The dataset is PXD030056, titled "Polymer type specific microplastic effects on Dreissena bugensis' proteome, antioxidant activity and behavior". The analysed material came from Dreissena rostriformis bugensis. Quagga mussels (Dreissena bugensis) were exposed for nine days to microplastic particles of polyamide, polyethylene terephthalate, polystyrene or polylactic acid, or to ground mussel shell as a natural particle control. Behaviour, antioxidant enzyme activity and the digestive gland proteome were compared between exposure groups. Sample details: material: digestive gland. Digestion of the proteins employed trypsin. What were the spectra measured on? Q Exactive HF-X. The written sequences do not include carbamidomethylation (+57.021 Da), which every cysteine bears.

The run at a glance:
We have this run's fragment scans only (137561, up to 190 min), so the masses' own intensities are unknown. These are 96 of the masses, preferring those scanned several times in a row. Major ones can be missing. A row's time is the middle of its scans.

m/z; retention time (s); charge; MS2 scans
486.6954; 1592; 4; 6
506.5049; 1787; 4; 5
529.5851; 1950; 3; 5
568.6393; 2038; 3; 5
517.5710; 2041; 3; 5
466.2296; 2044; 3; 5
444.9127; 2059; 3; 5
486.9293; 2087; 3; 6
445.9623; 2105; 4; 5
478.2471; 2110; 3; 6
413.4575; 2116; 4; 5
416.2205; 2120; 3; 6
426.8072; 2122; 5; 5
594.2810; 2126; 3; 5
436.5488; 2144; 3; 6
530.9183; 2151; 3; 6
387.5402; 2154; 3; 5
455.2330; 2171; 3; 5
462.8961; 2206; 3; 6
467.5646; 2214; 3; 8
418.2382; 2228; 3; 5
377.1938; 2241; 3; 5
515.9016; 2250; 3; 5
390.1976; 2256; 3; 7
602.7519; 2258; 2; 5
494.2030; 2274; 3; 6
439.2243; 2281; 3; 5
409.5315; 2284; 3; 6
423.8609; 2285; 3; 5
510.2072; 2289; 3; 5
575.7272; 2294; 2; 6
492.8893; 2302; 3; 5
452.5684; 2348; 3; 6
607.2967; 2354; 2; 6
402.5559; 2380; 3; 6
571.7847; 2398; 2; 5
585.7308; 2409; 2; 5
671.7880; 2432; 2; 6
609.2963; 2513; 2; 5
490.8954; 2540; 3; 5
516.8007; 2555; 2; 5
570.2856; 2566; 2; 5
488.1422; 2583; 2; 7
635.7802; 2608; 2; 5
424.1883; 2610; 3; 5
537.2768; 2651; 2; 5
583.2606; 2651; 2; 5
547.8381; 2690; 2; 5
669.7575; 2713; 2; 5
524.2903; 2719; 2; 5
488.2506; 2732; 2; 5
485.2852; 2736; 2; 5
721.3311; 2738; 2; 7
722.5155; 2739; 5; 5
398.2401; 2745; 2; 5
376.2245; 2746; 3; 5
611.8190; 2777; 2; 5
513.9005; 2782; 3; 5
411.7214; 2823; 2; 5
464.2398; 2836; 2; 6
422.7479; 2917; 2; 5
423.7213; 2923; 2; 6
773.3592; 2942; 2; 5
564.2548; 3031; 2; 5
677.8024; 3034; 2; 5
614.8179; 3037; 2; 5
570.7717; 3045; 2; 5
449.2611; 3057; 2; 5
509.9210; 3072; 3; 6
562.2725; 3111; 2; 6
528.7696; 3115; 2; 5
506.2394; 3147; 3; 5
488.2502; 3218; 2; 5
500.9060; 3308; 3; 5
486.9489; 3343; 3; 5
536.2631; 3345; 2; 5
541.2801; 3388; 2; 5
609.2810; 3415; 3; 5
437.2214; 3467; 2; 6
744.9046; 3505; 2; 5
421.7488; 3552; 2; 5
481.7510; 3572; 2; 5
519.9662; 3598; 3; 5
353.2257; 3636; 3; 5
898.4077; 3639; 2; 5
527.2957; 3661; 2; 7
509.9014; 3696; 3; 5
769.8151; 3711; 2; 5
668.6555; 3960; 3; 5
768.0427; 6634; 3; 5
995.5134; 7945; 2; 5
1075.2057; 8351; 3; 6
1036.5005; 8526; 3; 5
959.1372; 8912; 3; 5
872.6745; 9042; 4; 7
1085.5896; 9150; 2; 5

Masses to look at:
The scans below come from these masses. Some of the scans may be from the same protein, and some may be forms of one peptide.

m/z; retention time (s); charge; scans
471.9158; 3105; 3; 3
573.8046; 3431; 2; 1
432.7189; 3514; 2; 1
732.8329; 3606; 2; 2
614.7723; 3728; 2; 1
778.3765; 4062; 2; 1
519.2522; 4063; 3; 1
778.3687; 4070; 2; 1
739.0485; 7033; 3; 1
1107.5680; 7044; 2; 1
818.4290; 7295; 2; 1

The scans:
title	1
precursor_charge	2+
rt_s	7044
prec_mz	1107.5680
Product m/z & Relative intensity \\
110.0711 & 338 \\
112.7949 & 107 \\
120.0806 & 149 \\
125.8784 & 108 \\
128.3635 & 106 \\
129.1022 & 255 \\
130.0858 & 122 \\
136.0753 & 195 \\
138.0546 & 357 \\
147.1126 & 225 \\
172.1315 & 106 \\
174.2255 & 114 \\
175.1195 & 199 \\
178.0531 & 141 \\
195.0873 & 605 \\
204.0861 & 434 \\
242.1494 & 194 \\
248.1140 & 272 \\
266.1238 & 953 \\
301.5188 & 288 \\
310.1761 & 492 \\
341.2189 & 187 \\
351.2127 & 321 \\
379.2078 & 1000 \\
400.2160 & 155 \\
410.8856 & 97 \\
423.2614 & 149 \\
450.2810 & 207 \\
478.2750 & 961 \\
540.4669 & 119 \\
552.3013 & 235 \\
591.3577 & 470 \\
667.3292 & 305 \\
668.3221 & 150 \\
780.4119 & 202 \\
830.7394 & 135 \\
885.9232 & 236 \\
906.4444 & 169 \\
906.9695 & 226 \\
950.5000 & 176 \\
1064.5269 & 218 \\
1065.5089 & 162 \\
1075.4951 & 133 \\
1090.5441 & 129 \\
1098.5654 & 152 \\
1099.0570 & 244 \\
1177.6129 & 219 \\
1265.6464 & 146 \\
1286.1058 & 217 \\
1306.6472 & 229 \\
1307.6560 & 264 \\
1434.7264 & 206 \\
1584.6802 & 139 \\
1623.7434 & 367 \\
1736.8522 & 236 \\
Fragment matches:
| m/z | ion |
|---|---|
| 110.0711 | immonium H |
| 129.1022 | y(1)-H2O+ |
| 130.0858 | y(1)-NH3+ |
| 136.0753 | immonium Y |
| 147.1126 | y(1)+ |
| 195.0873 | b(2)+ |
| 242.1494 | internal QI |
| 248.1140 | b(3)-H2O+ |
| 266.1238 | b(3)+ |
| 310.1761 | y(2)+ |
| 341.2189 | internal GAIV |
| 351.2127 | a(4)+ |
| 379.2078 | b(4)+ |
| 423.2614 | y(3)+ |
| 450.2810 | a(5)+ |
| 478.2750 | b(5)+ |
| 552.3013 | y(4)+ |
| 591.3577 | b(6)+ |
| 667.3292 | y(5)+ |
| 780.4119 | y(6)+ |
| 950.5000 | b(9)+ |
| 1064.5269 | b(10)+ |
| 1098.5654 | p-H2O++ |
| 1099.0570 | p-NH3++ |
| 1177.6129 | b(11)+ |
| 1306.6472 | b(12)+ |
| 1307.6560 | b(12)+ M+1 |
| 1434.7264 | b(13)+ |
| 1736.8522 | y(14)+ |
Putative peptide: HGAIVLTEENLEQIDELYK [confident, 99%]
Protein: Caprin-1 dimerization domain-containing protein (DPMN_009859, A0A9D4N0E9, Dreissena polymorpha)

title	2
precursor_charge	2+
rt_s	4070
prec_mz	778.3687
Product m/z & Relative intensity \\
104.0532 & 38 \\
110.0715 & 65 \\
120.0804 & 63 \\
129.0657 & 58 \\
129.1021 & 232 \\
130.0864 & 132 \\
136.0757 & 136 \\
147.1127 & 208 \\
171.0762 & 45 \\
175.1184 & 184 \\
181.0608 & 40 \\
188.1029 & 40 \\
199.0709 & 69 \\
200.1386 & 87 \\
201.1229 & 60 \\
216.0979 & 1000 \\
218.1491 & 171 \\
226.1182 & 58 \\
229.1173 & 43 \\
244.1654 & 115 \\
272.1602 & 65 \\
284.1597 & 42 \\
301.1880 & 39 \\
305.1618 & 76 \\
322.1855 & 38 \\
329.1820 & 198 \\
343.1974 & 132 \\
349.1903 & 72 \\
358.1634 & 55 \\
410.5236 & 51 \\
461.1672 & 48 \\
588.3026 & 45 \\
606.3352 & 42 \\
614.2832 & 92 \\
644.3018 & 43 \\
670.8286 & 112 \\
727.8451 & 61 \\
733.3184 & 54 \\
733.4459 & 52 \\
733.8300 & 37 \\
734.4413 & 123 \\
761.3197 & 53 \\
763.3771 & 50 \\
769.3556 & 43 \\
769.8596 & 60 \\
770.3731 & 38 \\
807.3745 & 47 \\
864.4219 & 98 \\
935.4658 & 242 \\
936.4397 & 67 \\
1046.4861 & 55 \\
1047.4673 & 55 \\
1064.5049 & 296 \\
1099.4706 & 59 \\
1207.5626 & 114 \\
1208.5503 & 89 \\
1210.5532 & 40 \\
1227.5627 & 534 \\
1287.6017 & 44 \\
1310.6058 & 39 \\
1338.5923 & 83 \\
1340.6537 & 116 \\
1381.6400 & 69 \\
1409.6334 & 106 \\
Fragment matches:
| m/z | ion |
|---|---|
| 104.0532 | immonium M |
| 129.1021 | y(1)-H2O+ |
| 130.0864 | y(1)-NH3+ |
| 136.0757 | immonium Y |
| 147.1127 | y(1)+ |
| 188.1029 | a(2)+ |
| 199.0709 | b(2)-NH3+ |
| 200.1386 | y(2)-H2O+ |
| 201.1229 | y(2)-NH3+ |
| 216.0979 | b(2)+ |
| 218.1491 | y(2)+ |
| 301.1880 | a(3)+ |
| 329.1820 | b(3)+ |
| 349.1903 | y(3)+ |
| 614.2832 | y(10)++ |
| 670.8286 | y(11)++ |
| 727.8451 | y(12)++ |
| 769.3556 | p-H2O++ |
| 769.8596 | p-NH3++ |
| 864.4219 | y(7)+ |
| 935.4658 | b(8)+ |
| 1046.4861 | b(9)-H2O+ |
| 1047.4673 | b(9)-NH3+ |
| 1064.5049 | b(9)+ |
| 1207.5626 | b(10)+ |
| 1210.5532 | y(10)-NH3+ |
| 1227.5627 | y(10)+ |
| 1310.6058 | a(11)+ |
| 1338.5923 | b(11)+ |
| 1340.6537 | y(11)+ |
| 1381.6400 | a(12)+ |
| 1409.6334 | b(12)+ |
Putative peptide: TNIYEASREE[Methyl]MAK [unlikely, 30%]; else TNIYEASRE[Methyl]EMAK [unlikely, 30%]; else TNIYEASR[Methyl]EEMAK [unlikely, 20%]
Protein: a variant or close relative of C-factor (DPMN_005165, A0A9D4MRM7, Dreissena polymorpha), if the peptide is right

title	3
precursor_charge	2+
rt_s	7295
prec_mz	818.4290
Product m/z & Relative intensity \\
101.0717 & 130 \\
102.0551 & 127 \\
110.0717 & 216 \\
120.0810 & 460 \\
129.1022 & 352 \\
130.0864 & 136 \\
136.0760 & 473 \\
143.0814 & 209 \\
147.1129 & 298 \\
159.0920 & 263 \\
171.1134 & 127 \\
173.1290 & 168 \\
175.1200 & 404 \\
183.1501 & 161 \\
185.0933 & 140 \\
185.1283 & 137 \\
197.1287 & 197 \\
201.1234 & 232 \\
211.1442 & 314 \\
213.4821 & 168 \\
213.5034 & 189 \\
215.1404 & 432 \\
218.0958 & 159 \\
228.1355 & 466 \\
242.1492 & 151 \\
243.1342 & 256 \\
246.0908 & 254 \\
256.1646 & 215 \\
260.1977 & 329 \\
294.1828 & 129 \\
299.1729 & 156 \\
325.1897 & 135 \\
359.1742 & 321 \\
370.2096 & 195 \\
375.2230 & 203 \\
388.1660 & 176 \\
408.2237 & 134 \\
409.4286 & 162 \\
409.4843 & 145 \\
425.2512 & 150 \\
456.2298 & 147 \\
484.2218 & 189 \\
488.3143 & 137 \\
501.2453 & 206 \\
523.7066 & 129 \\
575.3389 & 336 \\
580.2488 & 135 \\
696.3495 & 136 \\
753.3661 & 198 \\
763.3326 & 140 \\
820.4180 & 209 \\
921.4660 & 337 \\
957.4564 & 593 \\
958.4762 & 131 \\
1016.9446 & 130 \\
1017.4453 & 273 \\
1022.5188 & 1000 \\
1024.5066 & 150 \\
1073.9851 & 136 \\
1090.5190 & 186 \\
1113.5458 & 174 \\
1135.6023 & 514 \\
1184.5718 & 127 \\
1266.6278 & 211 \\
Fragment matches:
| m/z | ion |
|---|---|
| 129.1022 | y(1)-H2O+ |
| 130.0864 | y(1)-NH3+ |
| 143.0814 | b(2)+ |
| 147.1129 | y(1)+ |
| 256.1646 | b(3)+ |
| 260.1977 | y(2)+ |
| 299.1729 | internal ALN |
| 359.1742 | internal LNM |
| 370.2096 | b(4)+ |
| 375.2230 | y(3)+ |
| 484.2218 | b(5)-NH3+ |
| 488.3143 | y(4)+ |
| 501.2453 | b(5)+ |
| 575.3389 | y(5)+ |
| 820.4180 | y(7)+ |
| 921.4660 | y(8)+ |
| 1022.5188 | y(9)+ |
| 1135.6023 | y(10)+ |
| 1266.6278 | y(11)+ |
Putative peptide: AALNMITTNMSLDLK [confident, 99%]
Protein: C-factor (DPMN_005165, A0A9D4MRM7, Dreissena polymorpha)

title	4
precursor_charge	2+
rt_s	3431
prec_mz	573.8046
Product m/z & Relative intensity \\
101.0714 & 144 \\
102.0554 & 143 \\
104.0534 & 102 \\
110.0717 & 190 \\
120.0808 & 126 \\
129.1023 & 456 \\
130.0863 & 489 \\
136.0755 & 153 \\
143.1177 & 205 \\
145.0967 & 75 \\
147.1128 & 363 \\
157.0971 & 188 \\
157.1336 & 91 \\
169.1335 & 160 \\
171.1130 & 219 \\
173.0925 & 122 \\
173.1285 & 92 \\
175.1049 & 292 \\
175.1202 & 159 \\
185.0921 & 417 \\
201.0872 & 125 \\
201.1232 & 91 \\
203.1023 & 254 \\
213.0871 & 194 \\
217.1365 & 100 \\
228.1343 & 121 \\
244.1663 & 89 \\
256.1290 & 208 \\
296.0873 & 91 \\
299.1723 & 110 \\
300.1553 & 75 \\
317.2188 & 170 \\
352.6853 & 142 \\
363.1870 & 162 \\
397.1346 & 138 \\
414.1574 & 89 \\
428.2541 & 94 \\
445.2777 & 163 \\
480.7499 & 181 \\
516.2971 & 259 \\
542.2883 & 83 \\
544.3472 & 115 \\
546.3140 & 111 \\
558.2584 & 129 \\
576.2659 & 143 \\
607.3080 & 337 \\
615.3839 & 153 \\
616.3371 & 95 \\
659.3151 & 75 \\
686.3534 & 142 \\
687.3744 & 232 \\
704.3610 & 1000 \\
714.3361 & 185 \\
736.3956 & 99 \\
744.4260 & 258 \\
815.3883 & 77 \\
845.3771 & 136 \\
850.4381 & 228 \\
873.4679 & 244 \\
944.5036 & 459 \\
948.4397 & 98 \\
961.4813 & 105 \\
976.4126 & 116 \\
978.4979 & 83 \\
Fragment matches:
| m/z | ion |
|---|---|
| 101.0714 | immonium Q |
| 102.0554 | immonium E |
| 129.1023 | y(1)-H2O+ |
| 130.0863 | y(1)-NH3+ |
| 147.1128 | y(1)+ |
| 185.0921 | b(2)-H2O+ |
| 203.1023 | b(2)+ |
| 256.1290 | b(3)-H2O+ |
| 299.1723 | internal AVQ |
| 300.1553 | internal EAV |
| 317.2188 | y(3)+ |
| 428.2541 | y(4)-NH3+ |
| 445.2777 | y(4)+ |
| 544.3472 | y(5)+ |
| 615.3839 | y(6)+ |
| 744.4260 | y(7)+ |
| 873.4679 | y(8)+ |
| 944.5036 | y(9)+ |
Putative peptide: TTAEEAVQGIK [confident, 99%]
Protein: Acetyl-CoA hydrolase (DPMN_118906, A0A9D4JRH9, Dreissena polymorpha)

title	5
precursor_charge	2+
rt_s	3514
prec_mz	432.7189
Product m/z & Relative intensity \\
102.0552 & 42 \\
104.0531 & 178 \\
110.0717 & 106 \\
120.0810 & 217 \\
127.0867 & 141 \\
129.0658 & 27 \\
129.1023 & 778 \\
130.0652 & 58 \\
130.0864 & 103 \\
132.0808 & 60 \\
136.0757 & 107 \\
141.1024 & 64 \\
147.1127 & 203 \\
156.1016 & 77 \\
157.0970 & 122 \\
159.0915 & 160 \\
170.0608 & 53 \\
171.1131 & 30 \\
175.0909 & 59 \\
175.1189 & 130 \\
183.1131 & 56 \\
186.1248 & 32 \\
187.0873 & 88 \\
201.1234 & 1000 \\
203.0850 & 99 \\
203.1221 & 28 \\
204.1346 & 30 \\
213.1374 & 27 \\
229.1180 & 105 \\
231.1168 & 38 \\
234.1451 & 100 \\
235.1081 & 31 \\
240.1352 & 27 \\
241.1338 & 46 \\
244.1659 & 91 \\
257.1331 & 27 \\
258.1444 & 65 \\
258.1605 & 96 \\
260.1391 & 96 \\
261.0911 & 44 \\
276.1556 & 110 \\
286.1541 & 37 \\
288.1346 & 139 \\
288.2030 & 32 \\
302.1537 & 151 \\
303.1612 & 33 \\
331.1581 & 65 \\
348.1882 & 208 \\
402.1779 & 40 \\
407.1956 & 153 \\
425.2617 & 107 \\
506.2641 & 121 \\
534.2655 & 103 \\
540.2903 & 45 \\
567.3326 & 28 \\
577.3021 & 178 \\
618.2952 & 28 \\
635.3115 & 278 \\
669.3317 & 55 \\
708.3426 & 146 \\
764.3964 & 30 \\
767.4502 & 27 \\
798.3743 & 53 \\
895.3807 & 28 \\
Fragment matches:
| m/z | ion |
|---|---|
| 102.0552 | immonium E |
| 104.0531 | immonium M |
| 129.1023 | a(2)+ |
| 130.0864 | y(1)-NH3+ |
| 147.1127 | y(1)+ |
| 157.0970 | b(2)+ |
| 258.1444 | y(2)-H2O+ |
| 260.1391 | a(3)+ |
| 276.1556 | y(2)+ |
| 288.1346 | b(3)+ |
| 302.1537 | internal VMA |
| 407.1956 | y(3)+ |
| 506.2641 | y(4)+ |
| 577.3021 | y(5)+ |
| 708.3426 | y(6)+ |
Putative peptide: GVMAVMEK [probable, 95%]
Protein: a variant or close relative of C-factor (DPMN_005165, A0A9D4MRM7, Dreissena polymorpha)

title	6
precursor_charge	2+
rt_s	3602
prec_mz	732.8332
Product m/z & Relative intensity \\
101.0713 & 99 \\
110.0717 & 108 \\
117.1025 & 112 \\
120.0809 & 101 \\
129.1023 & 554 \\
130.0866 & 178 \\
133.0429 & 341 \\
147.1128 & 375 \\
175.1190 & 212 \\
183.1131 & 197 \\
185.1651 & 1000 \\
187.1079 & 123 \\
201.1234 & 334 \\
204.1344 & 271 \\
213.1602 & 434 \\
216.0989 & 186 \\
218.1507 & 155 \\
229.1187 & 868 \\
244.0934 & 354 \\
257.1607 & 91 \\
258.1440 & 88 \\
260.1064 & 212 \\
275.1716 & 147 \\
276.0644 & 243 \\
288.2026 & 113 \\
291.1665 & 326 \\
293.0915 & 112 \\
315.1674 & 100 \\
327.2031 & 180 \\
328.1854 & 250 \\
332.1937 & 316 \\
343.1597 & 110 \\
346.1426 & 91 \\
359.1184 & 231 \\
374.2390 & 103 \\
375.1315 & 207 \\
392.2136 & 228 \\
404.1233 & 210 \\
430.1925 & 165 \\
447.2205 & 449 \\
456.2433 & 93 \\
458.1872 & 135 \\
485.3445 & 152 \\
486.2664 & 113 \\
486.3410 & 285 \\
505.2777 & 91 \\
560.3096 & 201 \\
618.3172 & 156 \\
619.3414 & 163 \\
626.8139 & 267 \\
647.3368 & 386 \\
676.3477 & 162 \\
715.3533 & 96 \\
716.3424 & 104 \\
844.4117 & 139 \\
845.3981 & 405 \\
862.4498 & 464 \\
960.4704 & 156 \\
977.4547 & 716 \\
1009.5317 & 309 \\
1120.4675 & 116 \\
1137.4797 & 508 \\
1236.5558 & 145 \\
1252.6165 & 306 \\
Fragment matches:
| m/z | ion |
|---|---|
| 101.0713 | immonium Q |
| 129.1023 | y(1)-H2O+ |
| 130.0866 | y(1)-NH3+ |
| 133.0429 | immonium C(cam) |
| 147.1128 | y(1)+ |
| 201.1234 | a(2)+ |
| 218.1507 | y(2)+ |
| 229.1187 | b(2)+ |
| 315.1674 | y(3)-NH3+ |
| 328.1854 | b(3)+ |
| 332.1937 | y(3)+ |
| 343.1597 | internal IDN |
| 375.1315 | internal DVC |
| 404.1233 | internal CDQ |
| 430.1925 | y(4)-NH3+ |
| 447.2205 | y(4)+ |
| 560.3096 | y(5)+ |
| 647.3368 | y(6)+ |
| 844.4117 | y(8)-H2O+ |
| 845.3981 | y(8)-NH3+ |
| 977.4547 | y(9)+ |
| 1120.4675 | y(10)-NH3+ |
| 1137.4797 | y(10)+ |
| 1236.5558 | y(11)+ |
Putative peptide: LDVCDQSSIDNAK [confident, 99%]
Protein: C-factor (DPMN_005165, A0A9D4MRM7, Dreissena polymorpha)

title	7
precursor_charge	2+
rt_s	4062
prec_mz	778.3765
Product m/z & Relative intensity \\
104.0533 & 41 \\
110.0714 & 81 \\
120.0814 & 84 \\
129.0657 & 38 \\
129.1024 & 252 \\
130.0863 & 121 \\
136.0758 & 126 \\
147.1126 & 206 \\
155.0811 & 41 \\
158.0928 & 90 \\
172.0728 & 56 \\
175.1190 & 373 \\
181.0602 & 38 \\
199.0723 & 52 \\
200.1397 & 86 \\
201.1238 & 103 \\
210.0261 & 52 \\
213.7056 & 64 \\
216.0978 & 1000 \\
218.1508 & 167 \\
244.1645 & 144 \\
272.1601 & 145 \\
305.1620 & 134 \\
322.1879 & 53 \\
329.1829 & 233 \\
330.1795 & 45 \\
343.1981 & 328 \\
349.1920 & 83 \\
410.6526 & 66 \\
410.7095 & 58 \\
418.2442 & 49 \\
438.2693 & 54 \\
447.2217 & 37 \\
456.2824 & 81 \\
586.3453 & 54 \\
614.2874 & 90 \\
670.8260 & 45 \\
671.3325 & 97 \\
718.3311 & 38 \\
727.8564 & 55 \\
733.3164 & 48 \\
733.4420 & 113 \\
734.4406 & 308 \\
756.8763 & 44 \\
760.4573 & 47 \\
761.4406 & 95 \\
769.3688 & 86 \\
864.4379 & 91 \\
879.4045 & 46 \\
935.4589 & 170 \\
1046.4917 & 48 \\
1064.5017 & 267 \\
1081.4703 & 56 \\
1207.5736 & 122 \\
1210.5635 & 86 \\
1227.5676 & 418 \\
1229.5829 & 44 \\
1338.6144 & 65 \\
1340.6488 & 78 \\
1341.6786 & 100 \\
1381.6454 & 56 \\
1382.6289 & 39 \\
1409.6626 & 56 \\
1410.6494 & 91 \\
Fragment matches:
| m/z | ion |
|---|---|
| 104.0533 | immonium M |
| 129.1024 | y(1)-H2O+ |
| 130.0863 | y(1)-NH3+ |
| 136.0758 | immonium Y |
| 147.1126 | y(1)+ |
| 199.0723 | b(2)-NH3+ |
| 200.1397 | y(2)-H2O+ |
| 201.1238 | y(2)-NH3+ |
| 216.0978 | b(2)+ |
| 218.1508 | y(2)+ |
| 329.1829 | b(3)+ |
| 349.1920 | y(3)+ |
| 614.2874 | y(10)++ |
| 670.8260 | y(11)++ |
| 727.8564 | y(12)++ |
| 769.3688 | p-H2O++ |
| 864.4379 | y(7)+ |
| 935.4589 | b(8)+ |
| 1046.4917 | b(9)-H2O+ |
| 1064.5017 | b(9)+ |
| 1207.5736 | b(10)+ |
| 1210.5635 | y(10)-NH3+ |
| 1227.5676 | y(10)+ |
| 1338.6144 | b(11)+ |
| 1340.6488 | y(11)+ |
| 1381.6454 | a(12)+ |
| 1409.6626 | b(12)+ |
Putative peptide: TNIYEASREE[Methyl]MAK [unlikely, 35%]; else TNIYEASRE[Methyl]EMAK [unlikely, 35%]; else TNIYEASR[Methyl]EEMAK [unlikely, 20%]
Protein: a variant or close relative of C-factor (DPMN_005165, A0A9D4MRM7, Dreissena polymorpha)

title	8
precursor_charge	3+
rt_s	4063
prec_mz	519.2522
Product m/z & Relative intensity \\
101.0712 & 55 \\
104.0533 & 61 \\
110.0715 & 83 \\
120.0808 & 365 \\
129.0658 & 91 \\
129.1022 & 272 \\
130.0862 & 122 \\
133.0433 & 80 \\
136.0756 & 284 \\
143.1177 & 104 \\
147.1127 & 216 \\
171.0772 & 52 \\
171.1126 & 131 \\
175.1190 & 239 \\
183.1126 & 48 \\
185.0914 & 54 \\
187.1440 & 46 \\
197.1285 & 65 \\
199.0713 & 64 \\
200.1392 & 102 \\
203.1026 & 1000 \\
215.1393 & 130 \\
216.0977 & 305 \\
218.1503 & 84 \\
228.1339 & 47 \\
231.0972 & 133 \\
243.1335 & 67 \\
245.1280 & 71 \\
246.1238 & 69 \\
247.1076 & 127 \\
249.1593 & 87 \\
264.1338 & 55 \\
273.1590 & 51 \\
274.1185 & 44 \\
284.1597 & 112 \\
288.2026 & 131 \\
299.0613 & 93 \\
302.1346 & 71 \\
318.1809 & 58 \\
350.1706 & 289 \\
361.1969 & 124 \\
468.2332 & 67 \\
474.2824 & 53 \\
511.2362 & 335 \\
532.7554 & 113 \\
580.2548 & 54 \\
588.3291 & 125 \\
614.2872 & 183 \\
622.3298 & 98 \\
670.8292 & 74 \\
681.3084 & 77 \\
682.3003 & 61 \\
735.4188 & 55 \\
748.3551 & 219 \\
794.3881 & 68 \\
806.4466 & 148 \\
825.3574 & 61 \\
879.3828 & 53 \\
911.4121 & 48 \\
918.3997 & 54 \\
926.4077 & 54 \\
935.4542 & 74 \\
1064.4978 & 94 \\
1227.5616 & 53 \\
Fragment matches:
| m/z | ion |
|---|---|
| 104.0533 | immonium M |
| 129.1022 | y(1)-H2O+ |
| 130.0862 | y(1)-NH3+ |
| 136.0756 | immonium Y |
| 147.1127 | y(1)+ |
| 199.0713 | b(2)-NH3+ |
| 200.1392 | y(2)-H2O+ |
| 216.0977 | b(2)+ |
| 218.1503 | y(2)+ |
| 468.2332 | b(8)++ |
| 532.7554 | b(9)++ |
| 614.2872 | y(10)++ |
| 670.8292 | y(11)++ |
| 935.4542 | b(8)+ |
| 1064.4978 | b(9)+ |
| 1227.5616 | y(10)+ |
Putative peptide: TNIYEASREE[Methyl]MAK [unlikely, 30%]; else TNIYEASRE[Methyl]EMAK [unlikely, 30%]; else TNIYEASR[Methyl]EEMAK [unlikely, 20%]
Protein: a variant or close relative of C-factor (DPMN_005165, A0A9D4MRM7, Dreissena polymorpha)

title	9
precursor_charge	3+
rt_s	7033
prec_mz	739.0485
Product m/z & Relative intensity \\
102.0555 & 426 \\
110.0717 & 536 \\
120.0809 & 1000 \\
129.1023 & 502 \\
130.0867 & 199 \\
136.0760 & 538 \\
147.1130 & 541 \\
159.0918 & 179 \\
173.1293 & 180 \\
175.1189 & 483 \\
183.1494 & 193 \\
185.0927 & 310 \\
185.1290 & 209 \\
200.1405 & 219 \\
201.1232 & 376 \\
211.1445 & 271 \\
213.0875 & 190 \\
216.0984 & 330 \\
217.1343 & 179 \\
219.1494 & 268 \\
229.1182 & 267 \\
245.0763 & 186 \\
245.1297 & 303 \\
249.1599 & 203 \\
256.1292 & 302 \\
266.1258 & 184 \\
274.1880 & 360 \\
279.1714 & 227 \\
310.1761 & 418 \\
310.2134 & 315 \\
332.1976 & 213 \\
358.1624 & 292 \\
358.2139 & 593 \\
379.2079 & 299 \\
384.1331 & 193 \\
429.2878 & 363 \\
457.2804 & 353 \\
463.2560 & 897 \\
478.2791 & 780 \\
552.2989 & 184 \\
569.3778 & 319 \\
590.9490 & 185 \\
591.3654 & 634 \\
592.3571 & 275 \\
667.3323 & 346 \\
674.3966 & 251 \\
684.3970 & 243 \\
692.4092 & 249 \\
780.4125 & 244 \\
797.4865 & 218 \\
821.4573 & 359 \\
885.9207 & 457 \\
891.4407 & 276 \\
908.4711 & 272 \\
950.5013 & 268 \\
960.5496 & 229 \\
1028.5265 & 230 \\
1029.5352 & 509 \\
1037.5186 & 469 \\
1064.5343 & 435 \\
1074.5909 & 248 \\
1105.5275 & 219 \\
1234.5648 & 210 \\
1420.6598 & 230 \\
Fragment matches:
| m/z | ion |
|---|---|
| 102.0555 | immonium E |
| 110.0717 | immonium H |
| 129.1023 | y(1)-H2O+ |
| 130.0867 | y(1)-NH3+ |
| 136.0760 | immonium Y |
| 147.1130 | y(1)+ |
| 266.1258 | b(3)+ |
| 310.1761 | y(2)+ |
| 358.1624 | internal IDE |
| 379.2079 | b(4)+ |
| 478.2791 | b(5)+ |
| 552.2989 | y(4)+ |
| 591.3654 | b(6)+ |
| 667.3323 | y(5)+ |
| 674.3966 | b(7)-H2O+ |
| 692.4092 | b(7)+ |
| 780.4125 | y(6)+ |
| 821.4573 | b(8)+ |
| 891.4407 | y(7)-NH3+ |
| 908.4711 | y(7)+ |
| 950.5013 | b(9)+ |
| 1037.5186 | y(8)+ |
| 1064.5343 | b(10)+ |
Putative peptide: HGAIVLTEENLEQIDELYK picked at isotope +1 [confident, 99%]
Protein: Caprin-1 dimerization domain-containing protein (DPMN_009859, A0A9D4N0E9, Dreissena polymorpha)

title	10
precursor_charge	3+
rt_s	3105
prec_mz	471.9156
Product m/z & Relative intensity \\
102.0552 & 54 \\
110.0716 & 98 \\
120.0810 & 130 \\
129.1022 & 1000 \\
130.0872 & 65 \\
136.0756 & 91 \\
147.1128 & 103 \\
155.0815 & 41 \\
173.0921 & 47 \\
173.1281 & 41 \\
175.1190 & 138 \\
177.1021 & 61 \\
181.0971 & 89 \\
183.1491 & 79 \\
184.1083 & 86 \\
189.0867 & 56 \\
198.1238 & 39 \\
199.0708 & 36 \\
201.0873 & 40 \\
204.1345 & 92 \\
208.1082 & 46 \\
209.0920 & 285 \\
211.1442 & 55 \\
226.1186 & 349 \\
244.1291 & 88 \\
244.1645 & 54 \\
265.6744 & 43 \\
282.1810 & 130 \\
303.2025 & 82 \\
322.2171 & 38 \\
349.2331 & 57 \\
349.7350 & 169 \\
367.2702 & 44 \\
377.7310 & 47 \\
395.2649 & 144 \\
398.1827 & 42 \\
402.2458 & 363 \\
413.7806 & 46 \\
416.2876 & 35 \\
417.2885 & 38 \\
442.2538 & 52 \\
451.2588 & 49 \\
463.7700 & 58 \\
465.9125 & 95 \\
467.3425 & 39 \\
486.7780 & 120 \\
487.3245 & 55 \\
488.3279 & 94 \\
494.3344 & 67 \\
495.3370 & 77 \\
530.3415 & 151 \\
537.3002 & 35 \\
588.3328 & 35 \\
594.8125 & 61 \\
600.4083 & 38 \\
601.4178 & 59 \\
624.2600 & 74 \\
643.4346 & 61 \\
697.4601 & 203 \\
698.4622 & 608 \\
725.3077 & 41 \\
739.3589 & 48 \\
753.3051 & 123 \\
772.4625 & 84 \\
Fragment matches: no ion series assigned
Putative peptide: unknown

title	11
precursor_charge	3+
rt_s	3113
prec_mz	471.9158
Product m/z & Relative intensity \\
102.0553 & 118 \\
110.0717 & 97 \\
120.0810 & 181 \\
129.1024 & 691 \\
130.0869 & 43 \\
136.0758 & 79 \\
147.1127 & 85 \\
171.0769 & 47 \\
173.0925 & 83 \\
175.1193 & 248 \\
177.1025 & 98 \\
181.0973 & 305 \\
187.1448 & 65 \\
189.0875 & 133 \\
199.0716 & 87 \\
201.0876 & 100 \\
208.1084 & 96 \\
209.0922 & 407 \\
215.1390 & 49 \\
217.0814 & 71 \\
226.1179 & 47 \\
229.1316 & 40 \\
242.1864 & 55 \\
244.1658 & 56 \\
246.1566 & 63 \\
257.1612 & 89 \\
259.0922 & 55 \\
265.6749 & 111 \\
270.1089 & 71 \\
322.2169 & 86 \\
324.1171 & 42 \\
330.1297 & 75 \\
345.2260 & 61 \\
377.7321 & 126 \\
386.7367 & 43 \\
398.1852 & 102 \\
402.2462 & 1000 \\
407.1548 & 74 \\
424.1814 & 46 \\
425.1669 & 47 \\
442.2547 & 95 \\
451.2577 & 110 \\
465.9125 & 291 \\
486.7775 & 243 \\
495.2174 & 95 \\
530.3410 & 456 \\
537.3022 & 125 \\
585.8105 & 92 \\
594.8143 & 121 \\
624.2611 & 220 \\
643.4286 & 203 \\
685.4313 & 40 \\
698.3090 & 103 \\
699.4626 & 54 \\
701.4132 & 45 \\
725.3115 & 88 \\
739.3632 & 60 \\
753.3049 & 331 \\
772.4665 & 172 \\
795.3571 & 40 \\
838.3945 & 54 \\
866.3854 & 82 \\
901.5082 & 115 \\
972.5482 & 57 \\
Fragment matches: no ion series assigned
Putative peptide: no reliable match

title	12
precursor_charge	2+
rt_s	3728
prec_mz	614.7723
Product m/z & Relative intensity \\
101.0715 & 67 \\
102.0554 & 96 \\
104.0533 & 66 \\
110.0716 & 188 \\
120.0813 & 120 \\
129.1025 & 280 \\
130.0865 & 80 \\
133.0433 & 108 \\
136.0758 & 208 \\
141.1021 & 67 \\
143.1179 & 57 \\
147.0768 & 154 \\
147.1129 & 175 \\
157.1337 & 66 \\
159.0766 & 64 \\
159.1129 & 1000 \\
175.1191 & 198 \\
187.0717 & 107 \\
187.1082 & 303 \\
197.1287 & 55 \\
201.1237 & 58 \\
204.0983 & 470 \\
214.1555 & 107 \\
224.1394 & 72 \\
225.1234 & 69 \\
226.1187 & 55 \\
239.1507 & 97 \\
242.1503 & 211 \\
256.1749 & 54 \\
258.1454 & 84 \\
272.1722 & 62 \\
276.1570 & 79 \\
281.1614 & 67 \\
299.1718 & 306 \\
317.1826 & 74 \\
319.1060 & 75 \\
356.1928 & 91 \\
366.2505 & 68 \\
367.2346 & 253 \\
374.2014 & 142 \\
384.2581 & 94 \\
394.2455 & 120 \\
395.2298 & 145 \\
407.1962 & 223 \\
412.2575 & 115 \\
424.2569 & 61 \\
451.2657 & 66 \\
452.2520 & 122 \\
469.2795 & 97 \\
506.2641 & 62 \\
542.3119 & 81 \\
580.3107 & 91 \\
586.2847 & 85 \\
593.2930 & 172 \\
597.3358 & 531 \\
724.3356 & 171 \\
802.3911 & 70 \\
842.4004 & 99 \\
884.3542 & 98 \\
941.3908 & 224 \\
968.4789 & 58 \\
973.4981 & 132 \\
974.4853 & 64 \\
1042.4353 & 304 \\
Fragment matches:
| m/z | ion |
|---|---|
| 102.0554 | immonium E |
| 104.0533 | immonium M |
| 129.1025 | y(1)-H2O+ |
| 130.0865 | y(1)-NH3+ |
| 133.0433 | immonium C(cam) |
| 147.1129 | y(1)+ |
| 159.1129 | a(2)+ |
| 187.1082 | b(2)+ |
| 258.1454 | y(2)-H2O+ |
| 276.1570 | y(2)+ |
| 319.1060 | internal TGC |
| 407.1962 | y(3)+ |
| 506.2641 | y(4)+ |
| 593.2930 | y(5)+ |
| 724.3356 | y(6)+ |
| 941.3908 | y(8)+ |
| 1042.4353 | y(9)+ |
Putative peptide: SVTGCMSVMEK [confident, 99%]
Protein: C-factor (DPMN_005165, A0A9D4MRM7, Dreissena polymorpha)

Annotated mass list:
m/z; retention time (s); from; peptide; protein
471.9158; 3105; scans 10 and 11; not assigned; -
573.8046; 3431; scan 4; TTAEEAVQGIK; Acetyl-CoA hydrolase (A0A9D4JRH9)
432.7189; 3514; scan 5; GVMAVMEK; a variant or close relative of C-factor (A0A9D4MRM7)
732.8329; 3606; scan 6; LDVCDQSSIDNAK; C-factor (A0A9D4MRM7)
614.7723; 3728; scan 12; SVTGCMSVMEK; C-factor (A0A9D4MRM7)
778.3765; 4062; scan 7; TNIYEASREE[Methyl]MAK (site uncertain); a variant or close relative of C-factor (A0A9D4MRM7)
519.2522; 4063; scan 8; TNIYEASREE[Methyl]MAK (site uncertain); a variant or close relative of C-factor (A0A9D4MRM7)
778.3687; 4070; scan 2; TNIYEASREE[Methyl]MAK (only a guess); a variant or close relative of C-factor (A0A9D4MRM7), if the peptide is right
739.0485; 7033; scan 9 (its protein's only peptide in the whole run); HGAIVLTEENLEQIDELYK picked at isotope +1; Caprin-1 dimerization domain-containing protein (A0A9D4N0E9) (rests on one peptide)
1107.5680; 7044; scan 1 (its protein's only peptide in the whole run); HGAIVLTEENLEQIDELYK; Caprin-1 dimerization domain-containing protein (A0A9D4N0E9) (rests on one peptide)
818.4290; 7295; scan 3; AALNMITTNMSLDLK; C-factor (A0A9D4MRM7)

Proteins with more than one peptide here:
- Scans 3, 5, 6, 7, 8 and 12: 5 peptides of C-factor (DPMN_005165, A0A9D4MRM7, Dreissena polymorpha) or of its close relatives. Scan 2 may belong here too.